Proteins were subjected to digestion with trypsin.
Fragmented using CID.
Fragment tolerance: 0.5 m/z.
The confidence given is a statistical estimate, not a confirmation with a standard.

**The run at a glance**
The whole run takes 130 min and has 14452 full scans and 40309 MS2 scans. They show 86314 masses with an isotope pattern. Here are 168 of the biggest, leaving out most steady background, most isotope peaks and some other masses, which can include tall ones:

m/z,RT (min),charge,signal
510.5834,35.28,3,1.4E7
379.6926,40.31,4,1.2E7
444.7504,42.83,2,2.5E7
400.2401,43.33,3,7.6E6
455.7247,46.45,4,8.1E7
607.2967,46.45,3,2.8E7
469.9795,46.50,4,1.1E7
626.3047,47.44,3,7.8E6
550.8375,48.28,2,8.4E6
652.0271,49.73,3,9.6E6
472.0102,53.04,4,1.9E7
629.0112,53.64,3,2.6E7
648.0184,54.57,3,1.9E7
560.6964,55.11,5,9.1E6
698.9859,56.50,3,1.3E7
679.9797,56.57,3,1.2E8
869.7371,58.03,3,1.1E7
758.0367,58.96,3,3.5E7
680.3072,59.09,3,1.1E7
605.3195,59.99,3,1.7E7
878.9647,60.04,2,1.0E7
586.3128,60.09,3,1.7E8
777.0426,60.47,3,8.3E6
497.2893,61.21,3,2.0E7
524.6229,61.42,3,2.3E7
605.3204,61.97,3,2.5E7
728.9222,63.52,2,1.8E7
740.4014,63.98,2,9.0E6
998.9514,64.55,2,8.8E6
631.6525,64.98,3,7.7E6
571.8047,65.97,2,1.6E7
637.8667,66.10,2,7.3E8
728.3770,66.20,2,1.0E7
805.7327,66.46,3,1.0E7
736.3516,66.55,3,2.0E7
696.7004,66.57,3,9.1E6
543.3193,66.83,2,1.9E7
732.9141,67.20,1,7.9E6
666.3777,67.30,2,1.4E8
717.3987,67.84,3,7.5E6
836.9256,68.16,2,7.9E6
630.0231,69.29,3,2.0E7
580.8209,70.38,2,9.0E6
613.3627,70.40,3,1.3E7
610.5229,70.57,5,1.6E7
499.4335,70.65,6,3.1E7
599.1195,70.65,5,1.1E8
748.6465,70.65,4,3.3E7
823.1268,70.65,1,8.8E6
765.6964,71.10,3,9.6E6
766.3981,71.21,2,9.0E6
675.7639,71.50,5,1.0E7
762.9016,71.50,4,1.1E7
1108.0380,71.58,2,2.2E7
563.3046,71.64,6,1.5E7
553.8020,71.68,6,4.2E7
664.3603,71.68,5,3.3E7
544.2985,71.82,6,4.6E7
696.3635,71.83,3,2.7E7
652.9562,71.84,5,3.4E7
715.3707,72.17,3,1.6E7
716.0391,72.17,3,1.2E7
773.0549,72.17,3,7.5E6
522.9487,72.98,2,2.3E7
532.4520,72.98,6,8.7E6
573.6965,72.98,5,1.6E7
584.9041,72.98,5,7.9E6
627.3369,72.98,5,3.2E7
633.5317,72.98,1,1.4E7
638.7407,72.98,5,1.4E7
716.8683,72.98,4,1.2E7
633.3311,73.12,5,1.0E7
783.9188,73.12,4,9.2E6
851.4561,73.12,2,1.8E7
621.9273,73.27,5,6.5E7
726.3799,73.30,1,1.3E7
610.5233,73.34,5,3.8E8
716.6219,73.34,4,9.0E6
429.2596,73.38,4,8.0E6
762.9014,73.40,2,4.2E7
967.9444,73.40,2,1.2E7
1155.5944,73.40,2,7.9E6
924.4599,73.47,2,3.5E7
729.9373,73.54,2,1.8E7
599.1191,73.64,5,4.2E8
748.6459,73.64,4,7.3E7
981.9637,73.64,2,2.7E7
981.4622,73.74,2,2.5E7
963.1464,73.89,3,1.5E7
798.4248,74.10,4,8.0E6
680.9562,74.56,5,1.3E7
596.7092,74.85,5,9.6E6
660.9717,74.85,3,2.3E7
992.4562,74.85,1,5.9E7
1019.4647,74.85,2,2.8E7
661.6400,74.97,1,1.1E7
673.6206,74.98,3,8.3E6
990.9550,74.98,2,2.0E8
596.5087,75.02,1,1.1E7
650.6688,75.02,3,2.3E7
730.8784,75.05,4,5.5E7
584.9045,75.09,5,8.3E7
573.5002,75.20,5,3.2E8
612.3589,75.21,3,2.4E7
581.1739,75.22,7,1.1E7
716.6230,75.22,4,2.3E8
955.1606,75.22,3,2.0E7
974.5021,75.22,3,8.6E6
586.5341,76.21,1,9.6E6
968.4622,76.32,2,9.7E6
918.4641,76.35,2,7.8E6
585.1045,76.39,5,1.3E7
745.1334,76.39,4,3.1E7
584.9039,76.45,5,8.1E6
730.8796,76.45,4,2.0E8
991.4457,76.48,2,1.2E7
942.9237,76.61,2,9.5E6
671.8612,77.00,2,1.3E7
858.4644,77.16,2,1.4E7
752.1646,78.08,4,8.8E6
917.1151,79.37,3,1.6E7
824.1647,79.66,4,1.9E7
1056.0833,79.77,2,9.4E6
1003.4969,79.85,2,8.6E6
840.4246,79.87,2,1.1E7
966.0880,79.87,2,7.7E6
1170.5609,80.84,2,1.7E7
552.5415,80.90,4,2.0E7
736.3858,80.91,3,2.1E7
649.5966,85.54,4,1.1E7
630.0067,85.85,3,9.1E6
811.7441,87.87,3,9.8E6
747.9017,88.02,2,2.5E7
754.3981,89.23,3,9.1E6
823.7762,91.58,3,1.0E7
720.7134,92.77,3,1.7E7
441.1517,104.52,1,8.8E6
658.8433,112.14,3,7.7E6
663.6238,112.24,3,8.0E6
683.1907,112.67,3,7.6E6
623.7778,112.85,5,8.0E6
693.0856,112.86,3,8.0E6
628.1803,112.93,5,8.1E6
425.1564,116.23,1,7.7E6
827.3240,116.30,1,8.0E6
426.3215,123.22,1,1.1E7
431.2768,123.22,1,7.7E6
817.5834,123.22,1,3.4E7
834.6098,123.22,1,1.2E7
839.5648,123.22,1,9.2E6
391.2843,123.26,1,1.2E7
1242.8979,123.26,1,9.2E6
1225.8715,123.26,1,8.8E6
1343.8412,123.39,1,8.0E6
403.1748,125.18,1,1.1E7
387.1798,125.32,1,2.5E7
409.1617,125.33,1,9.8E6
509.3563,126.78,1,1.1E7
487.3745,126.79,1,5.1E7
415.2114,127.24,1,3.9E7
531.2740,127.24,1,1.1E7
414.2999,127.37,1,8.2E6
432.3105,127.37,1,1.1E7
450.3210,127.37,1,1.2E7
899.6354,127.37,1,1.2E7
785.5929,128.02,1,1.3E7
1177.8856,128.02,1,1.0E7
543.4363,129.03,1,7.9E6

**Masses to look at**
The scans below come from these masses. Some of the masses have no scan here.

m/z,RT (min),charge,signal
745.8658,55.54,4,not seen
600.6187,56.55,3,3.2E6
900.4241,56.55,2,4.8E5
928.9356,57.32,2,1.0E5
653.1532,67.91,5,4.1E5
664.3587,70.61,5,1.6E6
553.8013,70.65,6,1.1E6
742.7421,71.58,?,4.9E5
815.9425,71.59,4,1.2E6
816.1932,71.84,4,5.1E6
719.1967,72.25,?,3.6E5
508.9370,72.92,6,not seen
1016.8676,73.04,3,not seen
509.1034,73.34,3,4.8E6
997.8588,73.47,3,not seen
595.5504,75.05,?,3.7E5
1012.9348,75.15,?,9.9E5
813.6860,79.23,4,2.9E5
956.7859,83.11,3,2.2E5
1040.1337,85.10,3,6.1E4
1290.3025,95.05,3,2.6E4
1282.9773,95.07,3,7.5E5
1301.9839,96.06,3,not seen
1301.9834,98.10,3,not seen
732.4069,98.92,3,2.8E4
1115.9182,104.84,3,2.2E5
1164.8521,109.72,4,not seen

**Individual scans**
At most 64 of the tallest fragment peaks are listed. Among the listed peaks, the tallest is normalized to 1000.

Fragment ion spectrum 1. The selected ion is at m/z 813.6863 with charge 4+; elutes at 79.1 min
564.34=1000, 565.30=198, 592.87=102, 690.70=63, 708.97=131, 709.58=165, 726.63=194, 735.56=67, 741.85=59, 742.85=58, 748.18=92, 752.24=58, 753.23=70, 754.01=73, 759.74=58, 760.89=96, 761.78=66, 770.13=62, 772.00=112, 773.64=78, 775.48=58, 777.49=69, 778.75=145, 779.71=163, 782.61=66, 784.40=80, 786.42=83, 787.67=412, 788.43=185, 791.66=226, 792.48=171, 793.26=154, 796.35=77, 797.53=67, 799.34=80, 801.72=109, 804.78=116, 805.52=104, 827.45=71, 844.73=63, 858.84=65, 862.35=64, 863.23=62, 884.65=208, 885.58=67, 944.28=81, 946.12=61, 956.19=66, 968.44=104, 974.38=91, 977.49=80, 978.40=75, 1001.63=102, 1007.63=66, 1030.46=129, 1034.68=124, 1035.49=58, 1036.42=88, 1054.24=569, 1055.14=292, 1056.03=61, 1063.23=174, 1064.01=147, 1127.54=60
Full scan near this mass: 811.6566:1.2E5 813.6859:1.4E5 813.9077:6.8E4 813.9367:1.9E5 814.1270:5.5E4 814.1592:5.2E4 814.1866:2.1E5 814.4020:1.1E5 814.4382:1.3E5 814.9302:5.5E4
Assignments:
* 564.34 = y11++
* 592.87 = y12++
* 775.48 = y7
* 827.45 = b15++
* 862.35 = y8
* 884.65 = b16++
* 1030.46 = y10
* 1034.68 = b18++
* 1054.24 = b19-H2O++
* 1063.23 = b19++
* 1127.54 = y11
Proposed sequence: SAGWKIPIGTLRPYLNWNGPPASLEEAVSK (highly likely)

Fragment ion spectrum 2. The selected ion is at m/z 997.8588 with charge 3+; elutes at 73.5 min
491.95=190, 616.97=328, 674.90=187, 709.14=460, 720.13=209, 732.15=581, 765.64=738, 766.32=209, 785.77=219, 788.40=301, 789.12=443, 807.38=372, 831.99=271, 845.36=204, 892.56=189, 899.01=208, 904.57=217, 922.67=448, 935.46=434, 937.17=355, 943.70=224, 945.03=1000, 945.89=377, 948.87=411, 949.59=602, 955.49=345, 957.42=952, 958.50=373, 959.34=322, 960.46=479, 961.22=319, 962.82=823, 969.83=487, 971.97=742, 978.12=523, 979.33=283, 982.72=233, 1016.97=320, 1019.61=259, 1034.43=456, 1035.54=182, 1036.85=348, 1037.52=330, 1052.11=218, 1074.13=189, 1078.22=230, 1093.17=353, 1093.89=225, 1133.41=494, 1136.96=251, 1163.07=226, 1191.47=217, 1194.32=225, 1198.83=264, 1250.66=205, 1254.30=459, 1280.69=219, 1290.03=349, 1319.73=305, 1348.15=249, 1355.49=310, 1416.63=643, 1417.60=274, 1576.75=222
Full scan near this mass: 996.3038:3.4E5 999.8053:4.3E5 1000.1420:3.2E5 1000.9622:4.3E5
Assignments:
* 491.95 = b11++
* 616.97 = b13++
* 720.13 = y6
* 732.15 = b15++
* 765.64 = y15++
* 766.32 = b8-NH3
* 788.40 = b16++
* 807.38 = y7
* 937.17 = y18++
* 955.49 = y29+++
* 957.42 = b20++
* 982.72 = b11
* 1034.43 = y20++
* 1036.85 = b22++
* 1093.17 = b23++
* 1136.96 = b24++
* 1191.47 = y11
* 1194.32 = b25++
* 1250.66 = b26++
* 1254.30 = y25++
* 1280.69 = y26-H2O++
* 1290.03 = y26++
* 1319.73 = y13
* 1416.63 = y14
* 1417.60 = y14 13C
Proposed sequence: KVADALANAAGHLDDLPGALSALSDLHAHK (almost certain)

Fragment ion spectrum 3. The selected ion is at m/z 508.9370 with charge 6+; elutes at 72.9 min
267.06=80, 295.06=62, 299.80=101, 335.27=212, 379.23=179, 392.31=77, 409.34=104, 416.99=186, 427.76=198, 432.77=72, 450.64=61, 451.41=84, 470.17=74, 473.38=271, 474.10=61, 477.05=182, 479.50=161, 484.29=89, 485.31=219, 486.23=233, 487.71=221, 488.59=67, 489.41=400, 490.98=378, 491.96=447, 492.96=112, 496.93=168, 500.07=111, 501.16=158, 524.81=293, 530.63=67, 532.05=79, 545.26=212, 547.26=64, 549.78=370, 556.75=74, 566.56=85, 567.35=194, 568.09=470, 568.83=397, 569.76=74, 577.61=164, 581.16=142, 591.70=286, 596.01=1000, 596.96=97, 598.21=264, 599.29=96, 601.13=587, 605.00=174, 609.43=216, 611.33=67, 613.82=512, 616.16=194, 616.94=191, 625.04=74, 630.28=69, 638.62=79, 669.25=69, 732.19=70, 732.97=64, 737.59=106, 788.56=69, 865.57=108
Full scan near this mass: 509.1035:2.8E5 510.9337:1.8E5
Assignments:
* 299.80 = b6++
* 335.27 = b7++
* 392.31 = b8++
* 427.76 = b9++
* 432.77 = y7++
* 485.31 = b5
* 489.41 = y8++
* 491.96 = b11++
* 524.81 = y9++
* 568.09 = y16+++
* 577.61 = b18+++
* 598.21 = b6
* 599.29 = b6 13C
* 601.13 = b19+++
* 625.04 = y11++
* 669.25 = b7
* 732.19 = b15++
* 737.59 = y14++
* 865.57 = b18++
Proposed sequence: KVADALANAAGHLDDLPGALSALSDLH(+57.02)AHK (less likely); else KVADALANAAGHLDDLPGALSALSDLHAH(+57.02)K (less likely); else KVADALANAAGHLDDLPGALSALSD(+57.02)LHAHK (less likely)
These differ only in where the modification sits.

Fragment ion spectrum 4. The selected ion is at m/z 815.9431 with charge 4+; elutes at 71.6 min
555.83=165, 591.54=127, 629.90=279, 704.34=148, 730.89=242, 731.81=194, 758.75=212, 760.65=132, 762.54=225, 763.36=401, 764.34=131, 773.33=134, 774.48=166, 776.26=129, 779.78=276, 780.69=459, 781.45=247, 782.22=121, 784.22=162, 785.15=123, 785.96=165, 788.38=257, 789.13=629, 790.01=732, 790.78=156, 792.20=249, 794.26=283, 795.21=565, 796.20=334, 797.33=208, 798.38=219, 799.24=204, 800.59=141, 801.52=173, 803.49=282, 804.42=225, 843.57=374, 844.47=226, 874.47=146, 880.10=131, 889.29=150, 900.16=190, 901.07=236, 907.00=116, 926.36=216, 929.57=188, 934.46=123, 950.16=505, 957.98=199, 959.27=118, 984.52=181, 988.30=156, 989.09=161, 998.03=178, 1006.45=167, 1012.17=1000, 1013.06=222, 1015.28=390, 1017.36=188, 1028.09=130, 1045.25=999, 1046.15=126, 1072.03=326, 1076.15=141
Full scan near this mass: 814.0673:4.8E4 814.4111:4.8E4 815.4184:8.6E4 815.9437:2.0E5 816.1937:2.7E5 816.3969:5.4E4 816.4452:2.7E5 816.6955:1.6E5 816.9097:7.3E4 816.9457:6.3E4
Relative to scan 2, the neutral mass is about 269.19 Da heavier. Recurring here: scan 2's b16++. Moved by the same mass, divided by the ion's charge: that scan's y15++ to 900.16 (y17++ here), y18++ to 1072.03 (y20++ here), y29+++ to 1045.25 (y31+++ here).
Assignments:
* 788.38 = b16++
* 795.21 = y15++
* 843.57 = y16++
* 874.47 = y7
* 900.16 = y17++
* 901.07 = b19++
* 950.16 = y28+++
* 1012.17 = y30+++
* 1015.28 = y19++
* 1045.25 = y31+++
* 1072.03 = y20++
Proposed sequence: KVADALANAAGHLDDLPGALSALSDLHAHKLR (almost certain)

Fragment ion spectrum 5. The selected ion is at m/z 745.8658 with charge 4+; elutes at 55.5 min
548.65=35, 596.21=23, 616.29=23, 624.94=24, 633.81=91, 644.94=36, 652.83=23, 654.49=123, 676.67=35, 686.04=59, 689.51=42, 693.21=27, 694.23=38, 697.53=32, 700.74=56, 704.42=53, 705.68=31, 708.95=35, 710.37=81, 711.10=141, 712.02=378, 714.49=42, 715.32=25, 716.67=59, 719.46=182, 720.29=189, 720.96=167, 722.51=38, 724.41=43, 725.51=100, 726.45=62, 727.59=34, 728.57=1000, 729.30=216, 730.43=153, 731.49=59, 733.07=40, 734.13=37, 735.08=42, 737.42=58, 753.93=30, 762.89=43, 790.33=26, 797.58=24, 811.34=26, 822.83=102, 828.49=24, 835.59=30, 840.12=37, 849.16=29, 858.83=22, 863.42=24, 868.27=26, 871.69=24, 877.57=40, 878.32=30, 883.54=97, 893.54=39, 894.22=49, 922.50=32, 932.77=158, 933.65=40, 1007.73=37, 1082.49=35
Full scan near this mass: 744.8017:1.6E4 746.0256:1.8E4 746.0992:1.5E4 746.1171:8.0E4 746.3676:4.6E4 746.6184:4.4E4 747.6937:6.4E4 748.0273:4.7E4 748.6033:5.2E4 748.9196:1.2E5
Assignments: no ion series assigned
Proposed sequence: not identified

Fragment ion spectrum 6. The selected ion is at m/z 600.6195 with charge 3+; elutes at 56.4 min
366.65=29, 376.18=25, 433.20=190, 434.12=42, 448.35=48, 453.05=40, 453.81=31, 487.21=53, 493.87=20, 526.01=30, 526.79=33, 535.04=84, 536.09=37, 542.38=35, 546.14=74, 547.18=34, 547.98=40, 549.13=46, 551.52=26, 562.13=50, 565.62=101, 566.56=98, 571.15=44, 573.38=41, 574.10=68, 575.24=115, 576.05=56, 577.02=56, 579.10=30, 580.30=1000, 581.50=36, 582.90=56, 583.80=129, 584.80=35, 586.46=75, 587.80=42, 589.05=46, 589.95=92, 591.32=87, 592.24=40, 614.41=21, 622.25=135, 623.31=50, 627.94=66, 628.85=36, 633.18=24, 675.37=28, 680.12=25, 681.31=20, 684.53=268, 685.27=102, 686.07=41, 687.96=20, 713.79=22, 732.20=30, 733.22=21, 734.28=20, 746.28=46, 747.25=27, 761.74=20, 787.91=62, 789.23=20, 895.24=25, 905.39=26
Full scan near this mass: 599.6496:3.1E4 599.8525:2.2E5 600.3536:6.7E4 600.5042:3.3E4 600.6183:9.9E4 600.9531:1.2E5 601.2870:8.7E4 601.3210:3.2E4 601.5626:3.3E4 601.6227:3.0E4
Assignments:
* 376.18 = y3
* 433.20 = y4
* 535.04 = b9++
* 589.95 = y10++
* 622.25 = b5
* 623.31 = b5 13C
* 684.53 = b11++
* 905.39 = b8
Proposed sequence: KYC(+57.02)GLPGEYWLGNDK (highly likely)

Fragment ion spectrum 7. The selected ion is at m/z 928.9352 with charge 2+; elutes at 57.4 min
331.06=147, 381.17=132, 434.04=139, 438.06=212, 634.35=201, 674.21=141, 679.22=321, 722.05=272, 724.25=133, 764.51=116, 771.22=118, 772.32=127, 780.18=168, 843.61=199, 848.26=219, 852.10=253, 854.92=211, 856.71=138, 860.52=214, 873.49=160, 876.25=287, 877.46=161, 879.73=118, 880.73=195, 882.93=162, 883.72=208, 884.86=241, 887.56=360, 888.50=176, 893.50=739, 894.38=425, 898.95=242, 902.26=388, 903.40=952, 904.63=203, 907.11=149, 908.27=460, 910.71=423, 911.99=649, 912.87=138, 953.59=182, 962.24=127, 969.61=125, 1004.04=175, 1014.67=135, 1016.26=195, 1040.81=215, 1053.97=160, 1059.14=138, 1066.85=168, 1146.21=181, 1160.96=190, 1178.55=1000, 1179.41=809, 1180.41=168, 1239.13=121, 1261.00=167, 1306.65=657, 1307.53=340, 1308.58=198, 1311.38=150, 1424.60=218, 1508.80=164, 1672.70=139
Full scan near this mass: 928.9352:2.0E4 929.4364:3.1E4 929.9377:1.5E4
Assignments: no ion series assigned
Proposed sequence: unassigned

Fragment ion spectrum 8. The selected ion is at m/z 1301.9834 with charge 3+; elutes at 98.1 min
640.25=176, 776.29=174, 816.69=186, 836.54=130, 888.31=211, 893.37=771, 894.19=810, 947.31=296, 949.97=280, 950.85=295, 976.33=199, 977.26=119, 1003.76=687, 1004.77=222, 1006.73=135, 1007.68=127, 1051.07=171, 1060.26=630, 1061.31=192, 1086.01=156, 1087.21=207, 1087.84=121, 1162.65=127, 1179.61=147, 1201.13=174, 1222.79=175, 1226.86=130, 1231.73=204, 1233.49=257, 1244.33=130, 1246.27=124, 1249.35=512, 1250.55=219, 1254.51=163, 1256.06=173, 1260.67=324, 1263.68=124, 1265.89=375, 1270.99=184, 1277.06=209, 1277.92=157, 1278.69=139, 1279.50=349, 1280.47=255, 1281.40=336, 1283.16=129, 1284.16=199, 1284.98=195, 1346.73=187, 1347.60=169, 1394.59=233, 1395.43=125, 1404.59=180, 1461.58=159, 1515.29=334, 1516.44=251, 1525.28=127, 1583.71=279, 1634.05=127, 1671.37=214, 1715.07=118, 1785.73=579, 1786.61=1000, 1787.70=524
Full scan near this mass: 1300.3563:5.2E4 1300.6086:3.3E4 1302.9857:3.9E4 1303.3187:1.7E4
Assignments:
* 640.25 = y5
* 776.29 = b6
* 893.37 = y15++
* 947.31 = b17++
* 949.97 = y16++
* 976.33 = b8
* 977.26 = b8 13C
* 1003.76 = b18++
* 1006.73 = y17++
* 1051.07 = b19-H2O++
* 1060.26 = b19++
* 1162.65 = y21-H2O++
* 1233.49 = b10
* 1256.06 = b22++
* 1279.50 = y11
* 1280.47 = y11 13C
* 1346.73 = b11
* 1347.60 = b11 13C
* 1394.59 = y12
* 1395.43 = y12 13C
* 1461.58 = b12
* 1583.71 = b28++
* 1785.73 = y15
Proposed sequence: (+57.02)-HLEEPLSLQELDTSSGVLLPFFDPDTNIVYLC(+57.02)GK (less likely); else H(+57.02)LEEPLSLQELDTSSGVLLPFFDPDTNIVYLC(+57.02)GK (less likely)
These differ only in where the modification sits.

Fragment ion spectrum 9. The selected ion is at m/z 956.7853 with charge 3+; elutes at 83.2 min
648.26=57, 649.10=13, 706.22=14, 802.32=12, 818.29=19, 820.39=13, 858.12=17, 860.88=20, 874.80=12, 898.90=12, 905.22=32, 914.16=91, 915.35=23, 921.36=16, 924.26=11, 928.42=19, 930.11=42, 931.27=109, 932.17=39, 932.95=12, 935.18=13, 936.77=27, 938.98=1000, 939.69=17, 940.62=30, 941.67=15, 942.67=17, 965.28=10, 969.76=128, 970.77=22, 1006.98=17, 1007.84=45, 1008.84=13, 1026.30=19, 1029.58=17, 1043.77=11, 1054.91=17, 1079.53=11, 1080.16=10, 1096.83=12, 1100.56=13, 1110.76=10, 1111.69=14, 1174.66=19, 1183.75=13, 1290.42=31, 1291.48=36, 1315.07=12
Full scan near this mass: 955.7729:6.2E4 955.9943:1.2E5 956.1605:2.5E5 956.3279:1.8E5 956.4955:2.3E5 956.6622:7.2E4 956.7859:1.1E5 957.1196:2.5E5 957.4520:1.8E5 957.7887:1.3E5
Assignments:
* 648.26 = y5
* 649.10 = y5 13C
* 914.16 = b8-NH3
* 915.35 = b8-NH3 13C
* 931.27 = b8
* 932.17 = b8 13C
* 938.98 = b17++
* 969.76 = y17++
Proposed sequence: (+57.02)-SSEMNVLIPTEGGDFNEFPVPEQFK (less likely)

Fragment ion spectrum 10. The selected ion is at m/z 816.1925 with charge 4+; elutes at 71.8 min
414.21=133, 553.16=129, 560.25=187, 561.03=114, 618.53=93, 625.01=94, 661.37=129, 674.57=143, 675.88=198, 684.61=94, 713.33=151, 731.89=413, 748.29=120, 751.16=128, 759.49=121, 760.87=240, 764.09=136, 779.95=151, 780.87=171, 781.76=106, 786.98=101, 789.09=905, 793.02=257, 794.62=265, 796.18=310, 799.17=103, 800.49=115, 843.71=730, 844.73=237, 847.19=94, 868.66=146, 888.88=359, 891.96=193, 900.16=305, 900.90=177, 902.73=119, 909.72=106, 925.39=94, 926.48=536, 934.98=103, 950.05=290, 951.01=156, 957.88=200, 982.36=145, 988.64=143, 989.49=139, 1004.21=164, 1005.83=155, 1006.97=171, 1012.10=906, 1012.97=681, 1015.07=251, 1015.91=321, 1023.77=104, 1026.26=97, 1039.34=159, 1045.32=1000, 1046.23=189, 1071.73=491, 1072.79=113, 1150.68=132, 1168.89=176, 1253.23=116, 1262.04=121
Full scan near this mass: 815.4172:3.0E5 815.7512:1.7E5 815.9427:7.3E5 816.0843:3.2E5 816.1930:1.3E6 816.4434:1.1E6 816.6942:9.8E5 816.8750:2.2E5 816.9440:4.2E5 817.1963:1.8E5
Assignments:
* 414.21 = b4
* 553.16 = y4
* 560.25 = b12++
* 674.57 = b14++ or y12++
* 731.89 = b15++
* 843.71 = y16++
* 888.88 = y26+++
* 900.16 = y17++
* 900.90 = b19++
* 925.39 = b10
* 926.48 = y27+++
* 957.88 = y18++ or b20++
* 1012.10 = y30+++
* 1015.07 = y19++
* 1045.32 = y31+++
* 1071.73 = y20++
* 1168.89 = y22++
Proposed sequence: KVADALANAAGHLDDLPGALSALSDLHAHKLR isolated at M+1 (highly likely)

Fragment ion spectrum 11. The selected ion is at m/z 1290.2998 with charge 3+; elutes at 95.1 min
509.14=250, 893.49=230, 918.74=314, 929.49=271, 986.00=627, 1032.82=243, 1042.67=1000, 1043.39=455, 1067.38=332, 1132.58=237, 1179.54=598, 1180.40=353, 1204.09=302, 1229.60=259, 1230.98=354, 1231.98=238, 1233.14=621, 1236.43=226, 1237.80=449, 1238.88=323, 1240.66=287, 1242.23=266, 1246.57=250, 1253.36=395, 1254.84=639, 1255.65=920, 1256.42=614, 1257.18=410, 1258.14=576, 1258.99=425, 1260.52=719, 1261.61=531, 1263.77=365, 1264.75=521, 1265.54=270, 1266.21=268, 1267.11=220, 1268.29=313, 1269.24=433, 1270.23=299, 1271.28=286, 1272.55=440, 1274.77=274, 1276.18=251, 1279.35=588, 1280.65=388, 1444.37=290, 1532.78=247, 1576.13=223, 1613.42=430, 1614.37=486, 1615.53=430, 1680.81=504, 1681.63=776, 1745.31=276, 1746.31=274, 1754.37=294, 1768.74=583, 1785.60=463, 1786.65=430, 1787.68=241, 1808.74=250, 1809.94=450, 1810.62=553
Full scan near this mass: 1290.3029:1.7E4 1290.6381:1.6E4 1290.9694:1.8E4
Assignments:
* 509.14 = b4
* 893.49 = y15++
* 929.49 = b17++
* 986.00 = b18++
* 1042.67 = b19++
* 1067.38 = y9
* 1229.60 = b22-NH3++ or b22-H2O++
* 1237.80 = b22++
* 1279.35 = y11
* 1576.13 = y28++
* 1614.37 = b14
* 1615.53 = b14 13C
* 1680.81 = y30++
* 1745.31 = y31++
* 1785.60 = y15
* 1786.65 = y15 13C
* 1809.94 = y32++
Proposed sequence: HLEEPLSLQELDTSSGVLLPFFDPDTNIVYLC(+57.02)GK, carrying a sodium ion in place of a proton (+21.982 Da) at an undetermined site (about even)

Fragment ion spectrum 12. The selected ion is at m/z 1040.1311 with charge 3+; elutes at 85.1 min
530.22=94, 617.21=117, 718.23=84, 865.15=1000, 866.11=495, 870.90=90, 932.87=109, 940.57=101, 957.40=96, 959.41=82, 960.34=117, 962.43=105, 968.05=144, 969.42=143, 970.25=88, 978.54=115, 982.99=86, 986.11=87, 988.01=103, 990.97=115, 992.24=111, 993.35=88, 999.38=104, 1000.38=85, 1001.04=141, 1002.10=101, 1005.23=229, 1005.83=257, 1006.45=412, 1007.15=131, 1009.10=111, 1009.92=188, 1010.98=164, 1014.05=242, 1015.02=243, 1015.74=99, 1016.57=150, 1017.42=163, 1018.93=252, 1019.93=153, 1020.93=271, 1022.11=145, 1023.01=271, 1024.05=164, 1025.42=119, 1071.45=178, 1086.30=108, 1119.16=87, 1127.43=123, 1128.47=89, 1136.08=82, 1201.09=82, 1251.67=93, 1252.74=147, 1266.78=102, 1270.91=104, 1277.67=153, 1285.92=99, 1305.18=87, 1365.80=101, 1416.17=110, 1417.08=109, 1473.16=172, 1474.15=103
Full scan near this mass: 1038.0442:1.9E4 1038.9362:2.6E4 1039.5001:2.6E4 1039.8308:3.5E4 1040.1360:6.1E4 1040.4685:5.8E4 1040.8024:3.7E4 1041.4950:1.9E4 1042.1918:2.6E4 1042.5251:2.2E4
Assignments:
* 530.22 = y4
* 617.21 = y5
* 718.23 = y6
* 865.15 = y7
* 866.11 = y7 13C
* 978.54 = y8
* 992.24 = y18++
* 1127.43 = b21++
* 1201.09 = b22++
* 1251.67 = b23++
* 1270.91 = y23++
* 1365.80 = y13
* 1416.17 = b26++
Proposed sequence: VYQTSPTDEDEEDDESSAAALFTSELLR (highly likely)

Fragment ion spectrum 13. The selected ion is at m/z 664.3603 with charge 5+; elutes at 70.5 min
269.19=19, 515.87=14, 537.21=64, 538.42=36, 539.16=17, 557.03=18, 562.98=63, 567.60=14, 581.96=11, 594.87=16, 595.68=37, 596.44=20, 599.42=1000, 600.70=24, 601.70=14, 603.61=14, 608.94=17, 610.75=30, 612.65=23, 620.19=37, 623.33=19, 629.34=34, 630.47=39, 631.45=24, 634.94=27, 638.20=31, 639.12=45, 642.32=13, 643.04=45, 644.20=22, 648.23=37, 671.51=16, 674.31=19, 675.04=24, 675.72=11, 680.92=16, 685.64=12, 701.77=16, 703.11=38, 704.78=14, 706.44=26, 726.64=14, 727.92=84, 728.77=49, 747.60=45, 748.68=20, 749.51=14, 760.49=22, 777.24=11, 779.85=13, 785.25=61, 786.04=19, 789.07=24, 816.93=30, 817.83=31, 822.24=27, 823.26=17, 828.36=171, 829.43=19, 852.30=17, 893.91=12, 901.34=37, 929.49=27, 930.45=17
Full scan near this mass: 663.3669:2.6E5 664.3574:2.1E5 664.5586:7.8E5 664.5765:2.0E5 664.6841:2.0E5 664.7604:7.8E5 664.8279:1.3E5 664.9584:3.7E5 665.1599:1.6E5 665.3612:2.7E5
Assignments:
* 816.93 = b16++
* 929.49 = b19++
Proposed sequence: (+57.02)-KVADALANAAGHLDDLPGALSALSDLHAHKLR (less likely); else KVADALANAAGH(+57.02)LDDLPGALSALSDLHAHKLR (less likely)
These differ only in where the modification sits.

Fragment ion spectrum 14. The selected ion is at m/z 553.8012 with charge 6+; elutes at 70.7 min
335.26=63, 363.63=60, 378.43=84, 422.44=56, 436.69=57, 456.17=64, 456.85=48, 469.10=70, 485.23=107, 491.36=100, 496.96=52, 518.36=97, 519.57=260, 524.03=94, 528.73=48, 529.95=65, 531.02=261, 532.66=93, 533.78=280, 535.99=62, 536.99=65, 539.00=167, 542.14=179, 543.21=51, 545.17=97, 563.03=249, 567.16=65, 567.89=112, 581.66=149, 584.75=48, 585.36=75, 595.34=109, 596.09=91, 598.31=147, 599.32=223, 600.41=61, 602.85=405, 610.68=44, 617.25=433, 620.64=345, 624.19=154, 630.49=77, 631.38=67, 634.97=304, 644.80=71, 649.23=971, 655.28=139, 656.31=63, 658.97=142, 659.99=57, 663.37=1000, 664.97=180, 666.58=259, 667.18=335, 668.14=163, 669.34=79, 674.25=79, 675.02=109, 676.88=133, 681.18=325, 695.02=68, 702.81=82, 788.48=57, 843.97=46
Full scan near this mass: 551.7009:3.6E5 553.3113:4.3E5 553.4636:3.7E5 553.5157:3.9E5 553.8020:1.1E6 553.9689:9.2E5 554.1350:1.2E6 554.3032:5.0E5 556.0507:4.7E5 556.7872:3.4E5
Assignments:
* 485.23 = b5
* 524.03 = y8++
* 598.31 = b6
* 617.25 = b13++
* 663.37 = y5-H2O
* 681.18 = y5
* 788.48 = b16++
Proposed sequence: KVADALANAAGHLDDLPGALSALSDLHAH(+57.02)KLR (less likely); else KVADALANAAGH(+57.02)LDDLPGALSALSDLHAHKLR (less likely); else KVADALANAAGHLDDLPGALSALSDLH(+57.02)AHKLR (less likely)
These differ only in where the modification sits.

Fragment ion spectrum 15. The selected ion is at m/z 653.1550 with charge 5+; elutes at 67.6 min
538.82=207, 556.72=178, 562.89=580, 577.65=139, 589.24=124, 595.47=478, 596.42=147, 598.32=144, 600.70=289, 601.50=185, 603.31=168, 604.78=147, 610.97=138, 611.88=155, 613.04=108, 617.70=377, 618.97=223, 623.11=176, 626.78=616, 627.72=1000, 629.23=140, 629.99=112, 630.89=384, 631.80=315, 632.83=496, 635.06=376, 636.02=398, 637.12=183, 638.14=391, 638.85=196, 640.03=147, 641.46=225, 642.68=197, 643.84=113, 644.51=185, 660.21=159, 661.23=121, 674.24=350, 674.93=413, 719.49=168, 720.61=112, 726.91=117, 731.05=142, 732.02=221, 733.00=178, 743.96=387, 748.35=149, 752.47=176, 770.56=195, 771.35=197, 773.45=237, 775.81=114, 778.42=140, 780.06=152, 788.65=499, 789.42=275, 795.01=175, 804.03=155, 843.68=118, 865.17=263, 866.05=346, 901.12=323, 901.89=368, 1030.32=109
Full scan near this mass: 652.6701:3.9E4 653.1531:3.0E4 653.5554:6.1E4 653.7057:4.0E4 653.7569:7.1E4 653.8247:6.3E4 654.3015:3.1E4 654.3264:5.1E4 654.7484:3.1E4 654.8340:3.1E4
Assignments:
* 562.89 = y16+++
* 598.32 = b6
* 732.02 = b15++
* 788.65 = b16++
* 843.68 = y16++
* 901.12 = b19++
Proposed sequence: KVADALANAAGHLDDLPGALSALSDLHAHKLR isolated at M+1 (about even); else KVADALAN(+0.98)AAGHLDDLPGALSALSDLHAHKLR (less likely)
Deamidation and a 13C precursor both add about 1 Da.

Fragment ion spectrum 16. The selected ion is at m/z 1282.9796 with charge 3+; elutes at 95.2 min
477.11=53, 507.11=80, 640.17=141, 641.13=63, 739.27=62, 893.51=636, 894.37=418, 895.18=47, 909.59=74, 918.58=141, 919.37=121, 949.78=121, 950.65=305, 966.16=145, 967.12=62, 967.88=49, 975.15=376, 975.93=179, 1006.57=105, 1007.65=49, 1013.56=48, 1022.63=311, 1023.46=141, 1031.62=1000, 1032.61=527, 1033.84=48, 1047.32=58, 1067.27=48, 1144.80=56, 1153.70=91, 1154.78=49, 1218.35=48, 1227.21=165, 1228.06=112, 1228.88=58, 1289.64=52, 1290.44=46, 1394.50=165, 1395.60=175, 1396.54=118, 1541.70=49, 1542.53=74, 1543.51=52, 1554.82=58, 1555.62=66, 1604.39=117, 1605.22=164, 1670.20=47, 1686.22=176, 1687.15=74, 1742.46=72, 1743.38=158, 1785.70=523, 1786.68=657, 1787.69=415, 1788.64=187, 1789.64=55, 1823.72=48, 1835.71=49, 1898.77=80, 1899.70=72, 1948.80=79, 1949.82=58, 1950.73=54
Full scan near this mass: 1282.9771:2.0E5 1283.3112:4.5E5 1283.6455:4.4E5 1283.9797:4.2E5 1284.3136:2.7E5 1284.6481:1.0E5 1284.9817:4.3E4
Assignments:
* 477.11 = y4
* 640.17 = y5
* 641.13 = y5 13C
* 739.27 = y6
* 893.51 = y15++
* 918.58 = b17++
* 949.78 = y16++
* 975.15 = b18++
* 1006.57 = y17++
* 1022.63 = b19-H2O++
* 1031.62 = b19++
* 1153.70 = b21++
* 1227.21 = b22++
* 1289.64 = b11
* 1394.50 = y12
* 1395.60 = y12 13C
* 1541.70 = y13
* 1554.82 = b28++
* 1555.62 = y28-H2O++
* 1604.39 = b29++
* 1670.20 = y30++
* 1686.22 = b30++
* 1742.46 = b31++
* 1785.70 = y15
* 1786.68 = y15 13C
* 1835.71 = b17
* 1898.77 = y16
* 1899.70 = y16 13C
* 1948.80 = b18
* 1949.82 = b18 13C
Proposed sequence: HLEEPLSLQELDTSSGVLLPFFDPDTNIVYLC(+57.02)GK (highly likely)

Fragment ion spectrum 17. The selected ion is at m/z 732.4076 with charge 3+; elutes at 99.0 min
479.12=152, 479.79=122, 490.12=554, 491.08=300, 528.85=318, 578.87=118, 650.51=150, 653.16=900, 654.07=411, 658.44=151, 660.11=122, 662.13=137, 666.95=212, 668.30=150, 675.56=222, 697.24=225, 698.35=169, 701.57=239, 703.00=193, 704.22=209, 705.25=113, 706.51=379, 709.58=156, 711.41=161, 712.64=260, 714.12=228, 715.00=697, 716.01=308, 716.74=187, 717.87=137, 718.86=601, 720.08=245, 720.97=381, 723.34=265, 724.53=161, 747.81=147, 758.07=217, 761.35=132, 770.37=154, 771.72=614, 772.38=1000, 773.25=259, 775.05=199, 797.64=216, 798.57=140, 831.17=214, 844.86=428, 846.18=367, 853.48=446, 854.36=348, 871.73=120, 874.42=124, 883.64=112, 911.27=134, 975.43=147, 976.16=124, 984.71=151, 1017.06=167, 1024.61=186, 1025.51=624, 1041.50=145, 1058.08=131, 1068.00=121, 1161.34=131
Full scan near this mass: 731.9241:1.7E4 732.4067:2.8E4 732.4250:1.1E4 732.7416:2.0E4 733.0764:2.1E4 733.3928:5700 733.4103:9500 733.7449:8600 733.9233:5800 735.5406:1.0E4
Assignments:
* 479.12 = b8++
* 490.12 = y4 or b4
* 528.85 = b9++
* 653.16 = y5
* 654.07 = y5 13C
* 658.44 = b11++
* 715.00 = b12++
* 772.38 = b13++
* 853.48 = y14++ or b14++
* 1025.51 = b17++
* 1041.50 = y17++
Proposed sequence: LDFNLVRVVVC(+57.02)NLYPFVK (almost certain)

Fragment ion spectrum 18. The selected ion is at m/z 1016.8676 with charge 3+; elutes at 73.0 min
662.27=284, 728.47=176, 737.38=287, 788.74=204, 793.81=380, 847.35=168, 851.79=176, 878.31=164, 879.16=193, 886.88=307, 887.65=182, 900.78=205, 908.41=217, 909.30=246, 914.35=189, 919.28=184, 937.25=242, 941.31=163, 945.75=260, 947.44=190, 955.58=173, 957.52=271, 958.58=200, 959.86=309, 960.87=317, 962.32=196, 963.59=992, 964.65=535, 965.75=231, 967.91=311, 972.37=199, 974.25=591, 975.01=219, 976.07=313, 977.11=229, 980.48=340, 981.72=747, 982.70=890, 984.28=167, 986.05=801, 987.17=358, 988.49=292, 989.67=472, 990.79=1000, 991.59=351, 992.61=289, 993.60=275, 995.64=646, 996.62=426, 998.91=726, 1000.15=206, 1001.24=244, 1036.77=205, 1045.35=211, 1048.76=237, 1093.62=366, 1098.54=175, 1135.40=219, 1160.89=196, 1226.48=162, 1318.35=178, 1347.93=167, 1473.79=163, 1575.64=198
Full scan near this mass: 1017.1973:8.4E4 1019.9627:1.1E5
Assignments:
* 662.27 = y5
* 737.38 = y14++
* 793.81 = y15++
* 847.35 = y7-NH3
* 851.79 = y16++
* 909.30 = y17++
* 941.31 = y28+++
* 957.52 = b20++
* 974.25 = y29+++
* 982.70 = b11
* 1001.24 = b21++
* 1036.77 = b22++
* 1048.76 = y9
* 1098.54 = y21++
* 1135.40 = y10
* 1226.48 = y24++
* 1318.35 = y26++
* 1473.79 = y14
* 1575.64 = b16
Proposed sequence: KVADALANAAGHLDDLPGALSALSDLHAH(+57.02)K (less likely); else KVADALANAAGHLDDLPGALSALSDLH(+57.02)AHK (less likely)
These differ only in where the modification sits.

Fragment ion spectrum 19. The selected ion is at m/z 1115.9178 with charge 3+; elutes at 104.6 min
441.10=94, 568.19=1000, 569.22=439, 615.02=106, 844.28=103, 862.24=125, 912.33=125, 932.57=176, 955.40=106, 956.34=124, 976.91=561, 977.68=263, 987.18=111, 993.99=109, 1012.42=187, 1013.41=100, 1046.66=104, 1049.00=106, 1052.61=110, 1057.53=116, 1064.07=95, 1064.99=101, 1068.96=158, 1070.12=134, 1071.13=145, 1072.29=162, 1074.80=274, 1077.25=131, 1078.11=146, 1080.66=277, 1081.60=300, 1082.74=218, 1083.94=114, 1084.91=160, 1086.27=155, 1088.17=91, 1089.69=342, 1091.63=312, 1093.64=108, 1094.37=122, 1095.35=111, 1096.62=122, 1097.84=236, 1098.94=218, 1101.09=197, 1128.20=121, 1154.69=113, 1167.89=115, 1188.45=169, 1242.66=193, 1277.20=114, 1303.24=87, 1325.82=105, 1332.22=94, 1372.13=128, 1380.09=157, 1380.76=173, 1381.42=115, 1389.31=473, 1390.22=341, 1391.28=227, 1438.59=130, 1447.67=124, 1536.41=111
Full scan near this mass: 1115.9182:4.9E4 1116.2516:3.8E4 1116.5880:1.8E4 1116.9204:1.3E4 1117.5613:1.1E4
Assignments:
* 568.19 = y5
* 569.22 = y5 13C
* 844.28 = b9-H2O
* 862.24 = b9
* 955.40 = y9
* 1012.42 = y10
* 1013.41 = y10 13C
* 1080.66 = y21++
* 1167.89 = b23++
* 1242.66 = y24++
* 1325.82 = b27++
* 1380.76 = b28-H2O++
* 1389.31 = b28++
* 1438.59 = b29++
* 1447.67 = y15-H2O
* 1536.41 = b31++
Proposed sequence: STLITDGSSPINLFN(+0.98)TAFGLLGLGSDGQPPVQK (less likely); else STLITDGSSPIN(+0.98)LFNTAFGLLGLGSDGQPPVQK (less likely); else STLITDGSSPINLFNTAFGLLGLGSDGQPPVQK isolated at M+1 (less likely)

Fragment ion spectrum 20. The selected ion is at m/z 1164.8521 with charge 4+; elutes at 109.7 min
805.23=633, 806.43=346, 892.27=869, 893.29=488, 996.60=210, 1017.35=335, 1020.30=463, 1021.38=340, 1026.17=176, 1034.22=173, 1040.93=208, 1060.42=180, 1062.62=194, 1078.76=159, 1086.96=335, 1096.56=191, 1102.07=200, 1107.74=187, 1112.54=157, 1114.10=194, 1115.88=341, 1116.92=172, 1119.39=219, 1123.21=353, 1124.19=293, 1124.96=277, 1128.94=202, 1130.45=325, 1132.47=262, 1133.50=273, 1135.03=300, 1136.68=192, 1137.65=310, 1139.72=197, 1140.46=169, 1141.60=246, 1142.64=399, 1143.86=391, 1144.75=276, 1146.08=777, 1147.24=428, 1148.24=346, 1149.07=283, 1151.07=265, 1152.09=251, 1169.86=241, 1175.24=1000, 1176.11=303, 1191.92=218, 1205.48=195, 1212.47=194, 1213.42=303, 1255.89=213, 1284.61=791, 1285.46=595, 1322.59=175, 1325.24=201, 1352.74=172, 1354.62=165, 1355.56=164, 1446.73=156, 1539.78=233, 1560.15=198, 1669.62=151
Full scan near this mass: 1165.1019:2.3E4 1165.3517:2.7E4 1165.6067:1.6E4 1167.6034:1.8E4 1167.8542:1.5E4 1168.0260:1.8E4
Assignments:
* 805.23 = y6
* 892.27 = y7
* 893.29 = y7 13C
* 1020.30 = y8
* 1021.38 = y8 13C
* 1102.07 = y27+++
* 1133.50 = y9
* 1352.74 = b13
* 1669.62 = b29++
Proposed sequence: VILQAANSDIQQAWVQDINQVLETQRDFLNALQSPIEYQR isolated at M+1 (less likely)

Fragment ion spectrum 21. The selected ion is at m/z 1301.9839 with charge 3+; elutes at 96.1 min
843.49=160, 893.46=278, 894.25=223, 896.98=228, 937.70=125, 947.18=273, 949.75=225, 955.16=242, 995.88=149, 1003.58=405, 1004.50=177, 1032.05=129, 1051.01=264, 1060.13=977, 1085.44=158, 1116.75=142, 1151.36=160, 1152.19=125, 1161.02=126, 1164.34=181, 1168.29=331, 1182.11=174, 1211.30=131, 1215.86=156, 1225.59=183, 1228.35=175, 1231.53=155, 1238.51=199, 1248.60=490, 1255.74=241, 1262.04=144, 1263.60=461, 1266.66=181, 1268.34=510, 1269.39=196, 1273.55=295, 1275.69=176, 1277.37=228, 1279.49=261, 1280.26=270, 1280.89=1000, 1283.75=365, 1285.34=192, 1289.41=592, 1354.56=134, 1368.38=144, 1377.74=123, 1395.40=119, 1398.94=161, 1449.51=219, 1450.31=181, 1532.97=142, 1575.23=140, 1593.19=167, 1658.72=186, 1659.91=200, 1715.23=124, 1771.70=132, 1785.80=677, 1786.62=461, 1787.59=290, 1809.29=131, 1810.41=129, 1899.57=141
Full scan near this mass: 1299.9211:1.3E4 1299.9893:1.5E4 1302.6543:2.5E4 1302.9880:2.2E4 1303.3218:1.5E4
Assignments: no ion series assigned
Proposed sequence: unidentified

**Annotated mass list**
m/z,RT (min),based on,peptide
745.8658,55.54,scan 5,unassigned
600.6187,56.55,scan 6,KYC(+57.02)GLPGEYWLGNDK
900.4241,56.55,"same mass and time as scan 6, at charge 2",KYC(+57.02)GLPGEYWLGNDK
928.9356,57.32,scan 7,unassigned
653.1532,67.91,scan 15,KVADALANAAGHLDDLPGALSALSDLHAHKLR isolated at M+1 (uncertain)
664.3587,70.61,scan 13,(+57.02)-KVADALANAAGHLDDLPGALSALSDLHAHKLR (only a guess)
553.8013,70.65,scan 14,KVADALANAAGHLDDLPGALSALSDLHAH(+57.02)KLR (only a guess)
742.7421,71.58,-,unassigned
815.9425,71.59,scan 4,KVADALANAAGHLDDLPGALSALSDLHAHKLR
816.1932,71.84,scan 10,KVADALANAAGHLDDLPGALSALSDLHAHKLR isolated at M+1
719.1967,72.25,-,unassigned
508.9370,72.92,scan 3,KVADALANAAGHLDDLPGALSALSDLH(+57.02)AHK (only a guess)
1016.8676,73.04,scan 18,KVADALANAAGHLDDLPGALSALSDLHAH(+57.02)K (only a guess)
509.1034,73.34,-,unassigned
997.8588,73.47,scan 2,KVADALANAAGHLDDLPGALSALSDLHAHK
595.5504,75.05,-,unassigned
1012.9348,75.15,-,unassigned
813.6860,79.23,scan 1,SAGWKIPIGTLRPYLNWNGPPASLEEAVSK
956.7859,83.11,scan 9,(+57.02)-SSEMNVLIPTEGGDFNEFPVPEQFK (only a guess)
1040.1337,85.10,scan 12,VYQTSPTDEDEEDDESSAAALFTSELLR
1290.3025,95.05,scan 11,HLEEPLSLQELDTSSGVLLPFFDPDTNIVYLC(+57.02)GK + a sodium ion in place of a proton (+21.982 Da) (site open) (only a guess)
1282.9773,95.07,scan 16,HLEEPLSLQELDTSSGVLLPFFDPDTNIVYLC(+57.02)GK
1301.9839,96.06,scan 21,unassigned
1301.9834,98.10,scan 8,(+57.02)-HLEEPLSLQELDTSSGVLLPFFDPDTNIVYLC(+57.02)GK (only a guess)
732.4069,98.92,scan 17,LDFNLVRVVVC(+57.02)NLYPFVK
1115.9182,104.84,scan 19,STLITDGSSPINLFN(+0.98)TAFGLLGLGSDGQPPVQK (only a guess)
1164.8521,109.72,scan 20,VILQAANSDIQQAWVQDINQVLETQRDFLNALQSPIEYQR isolated at M+1 (only a guess)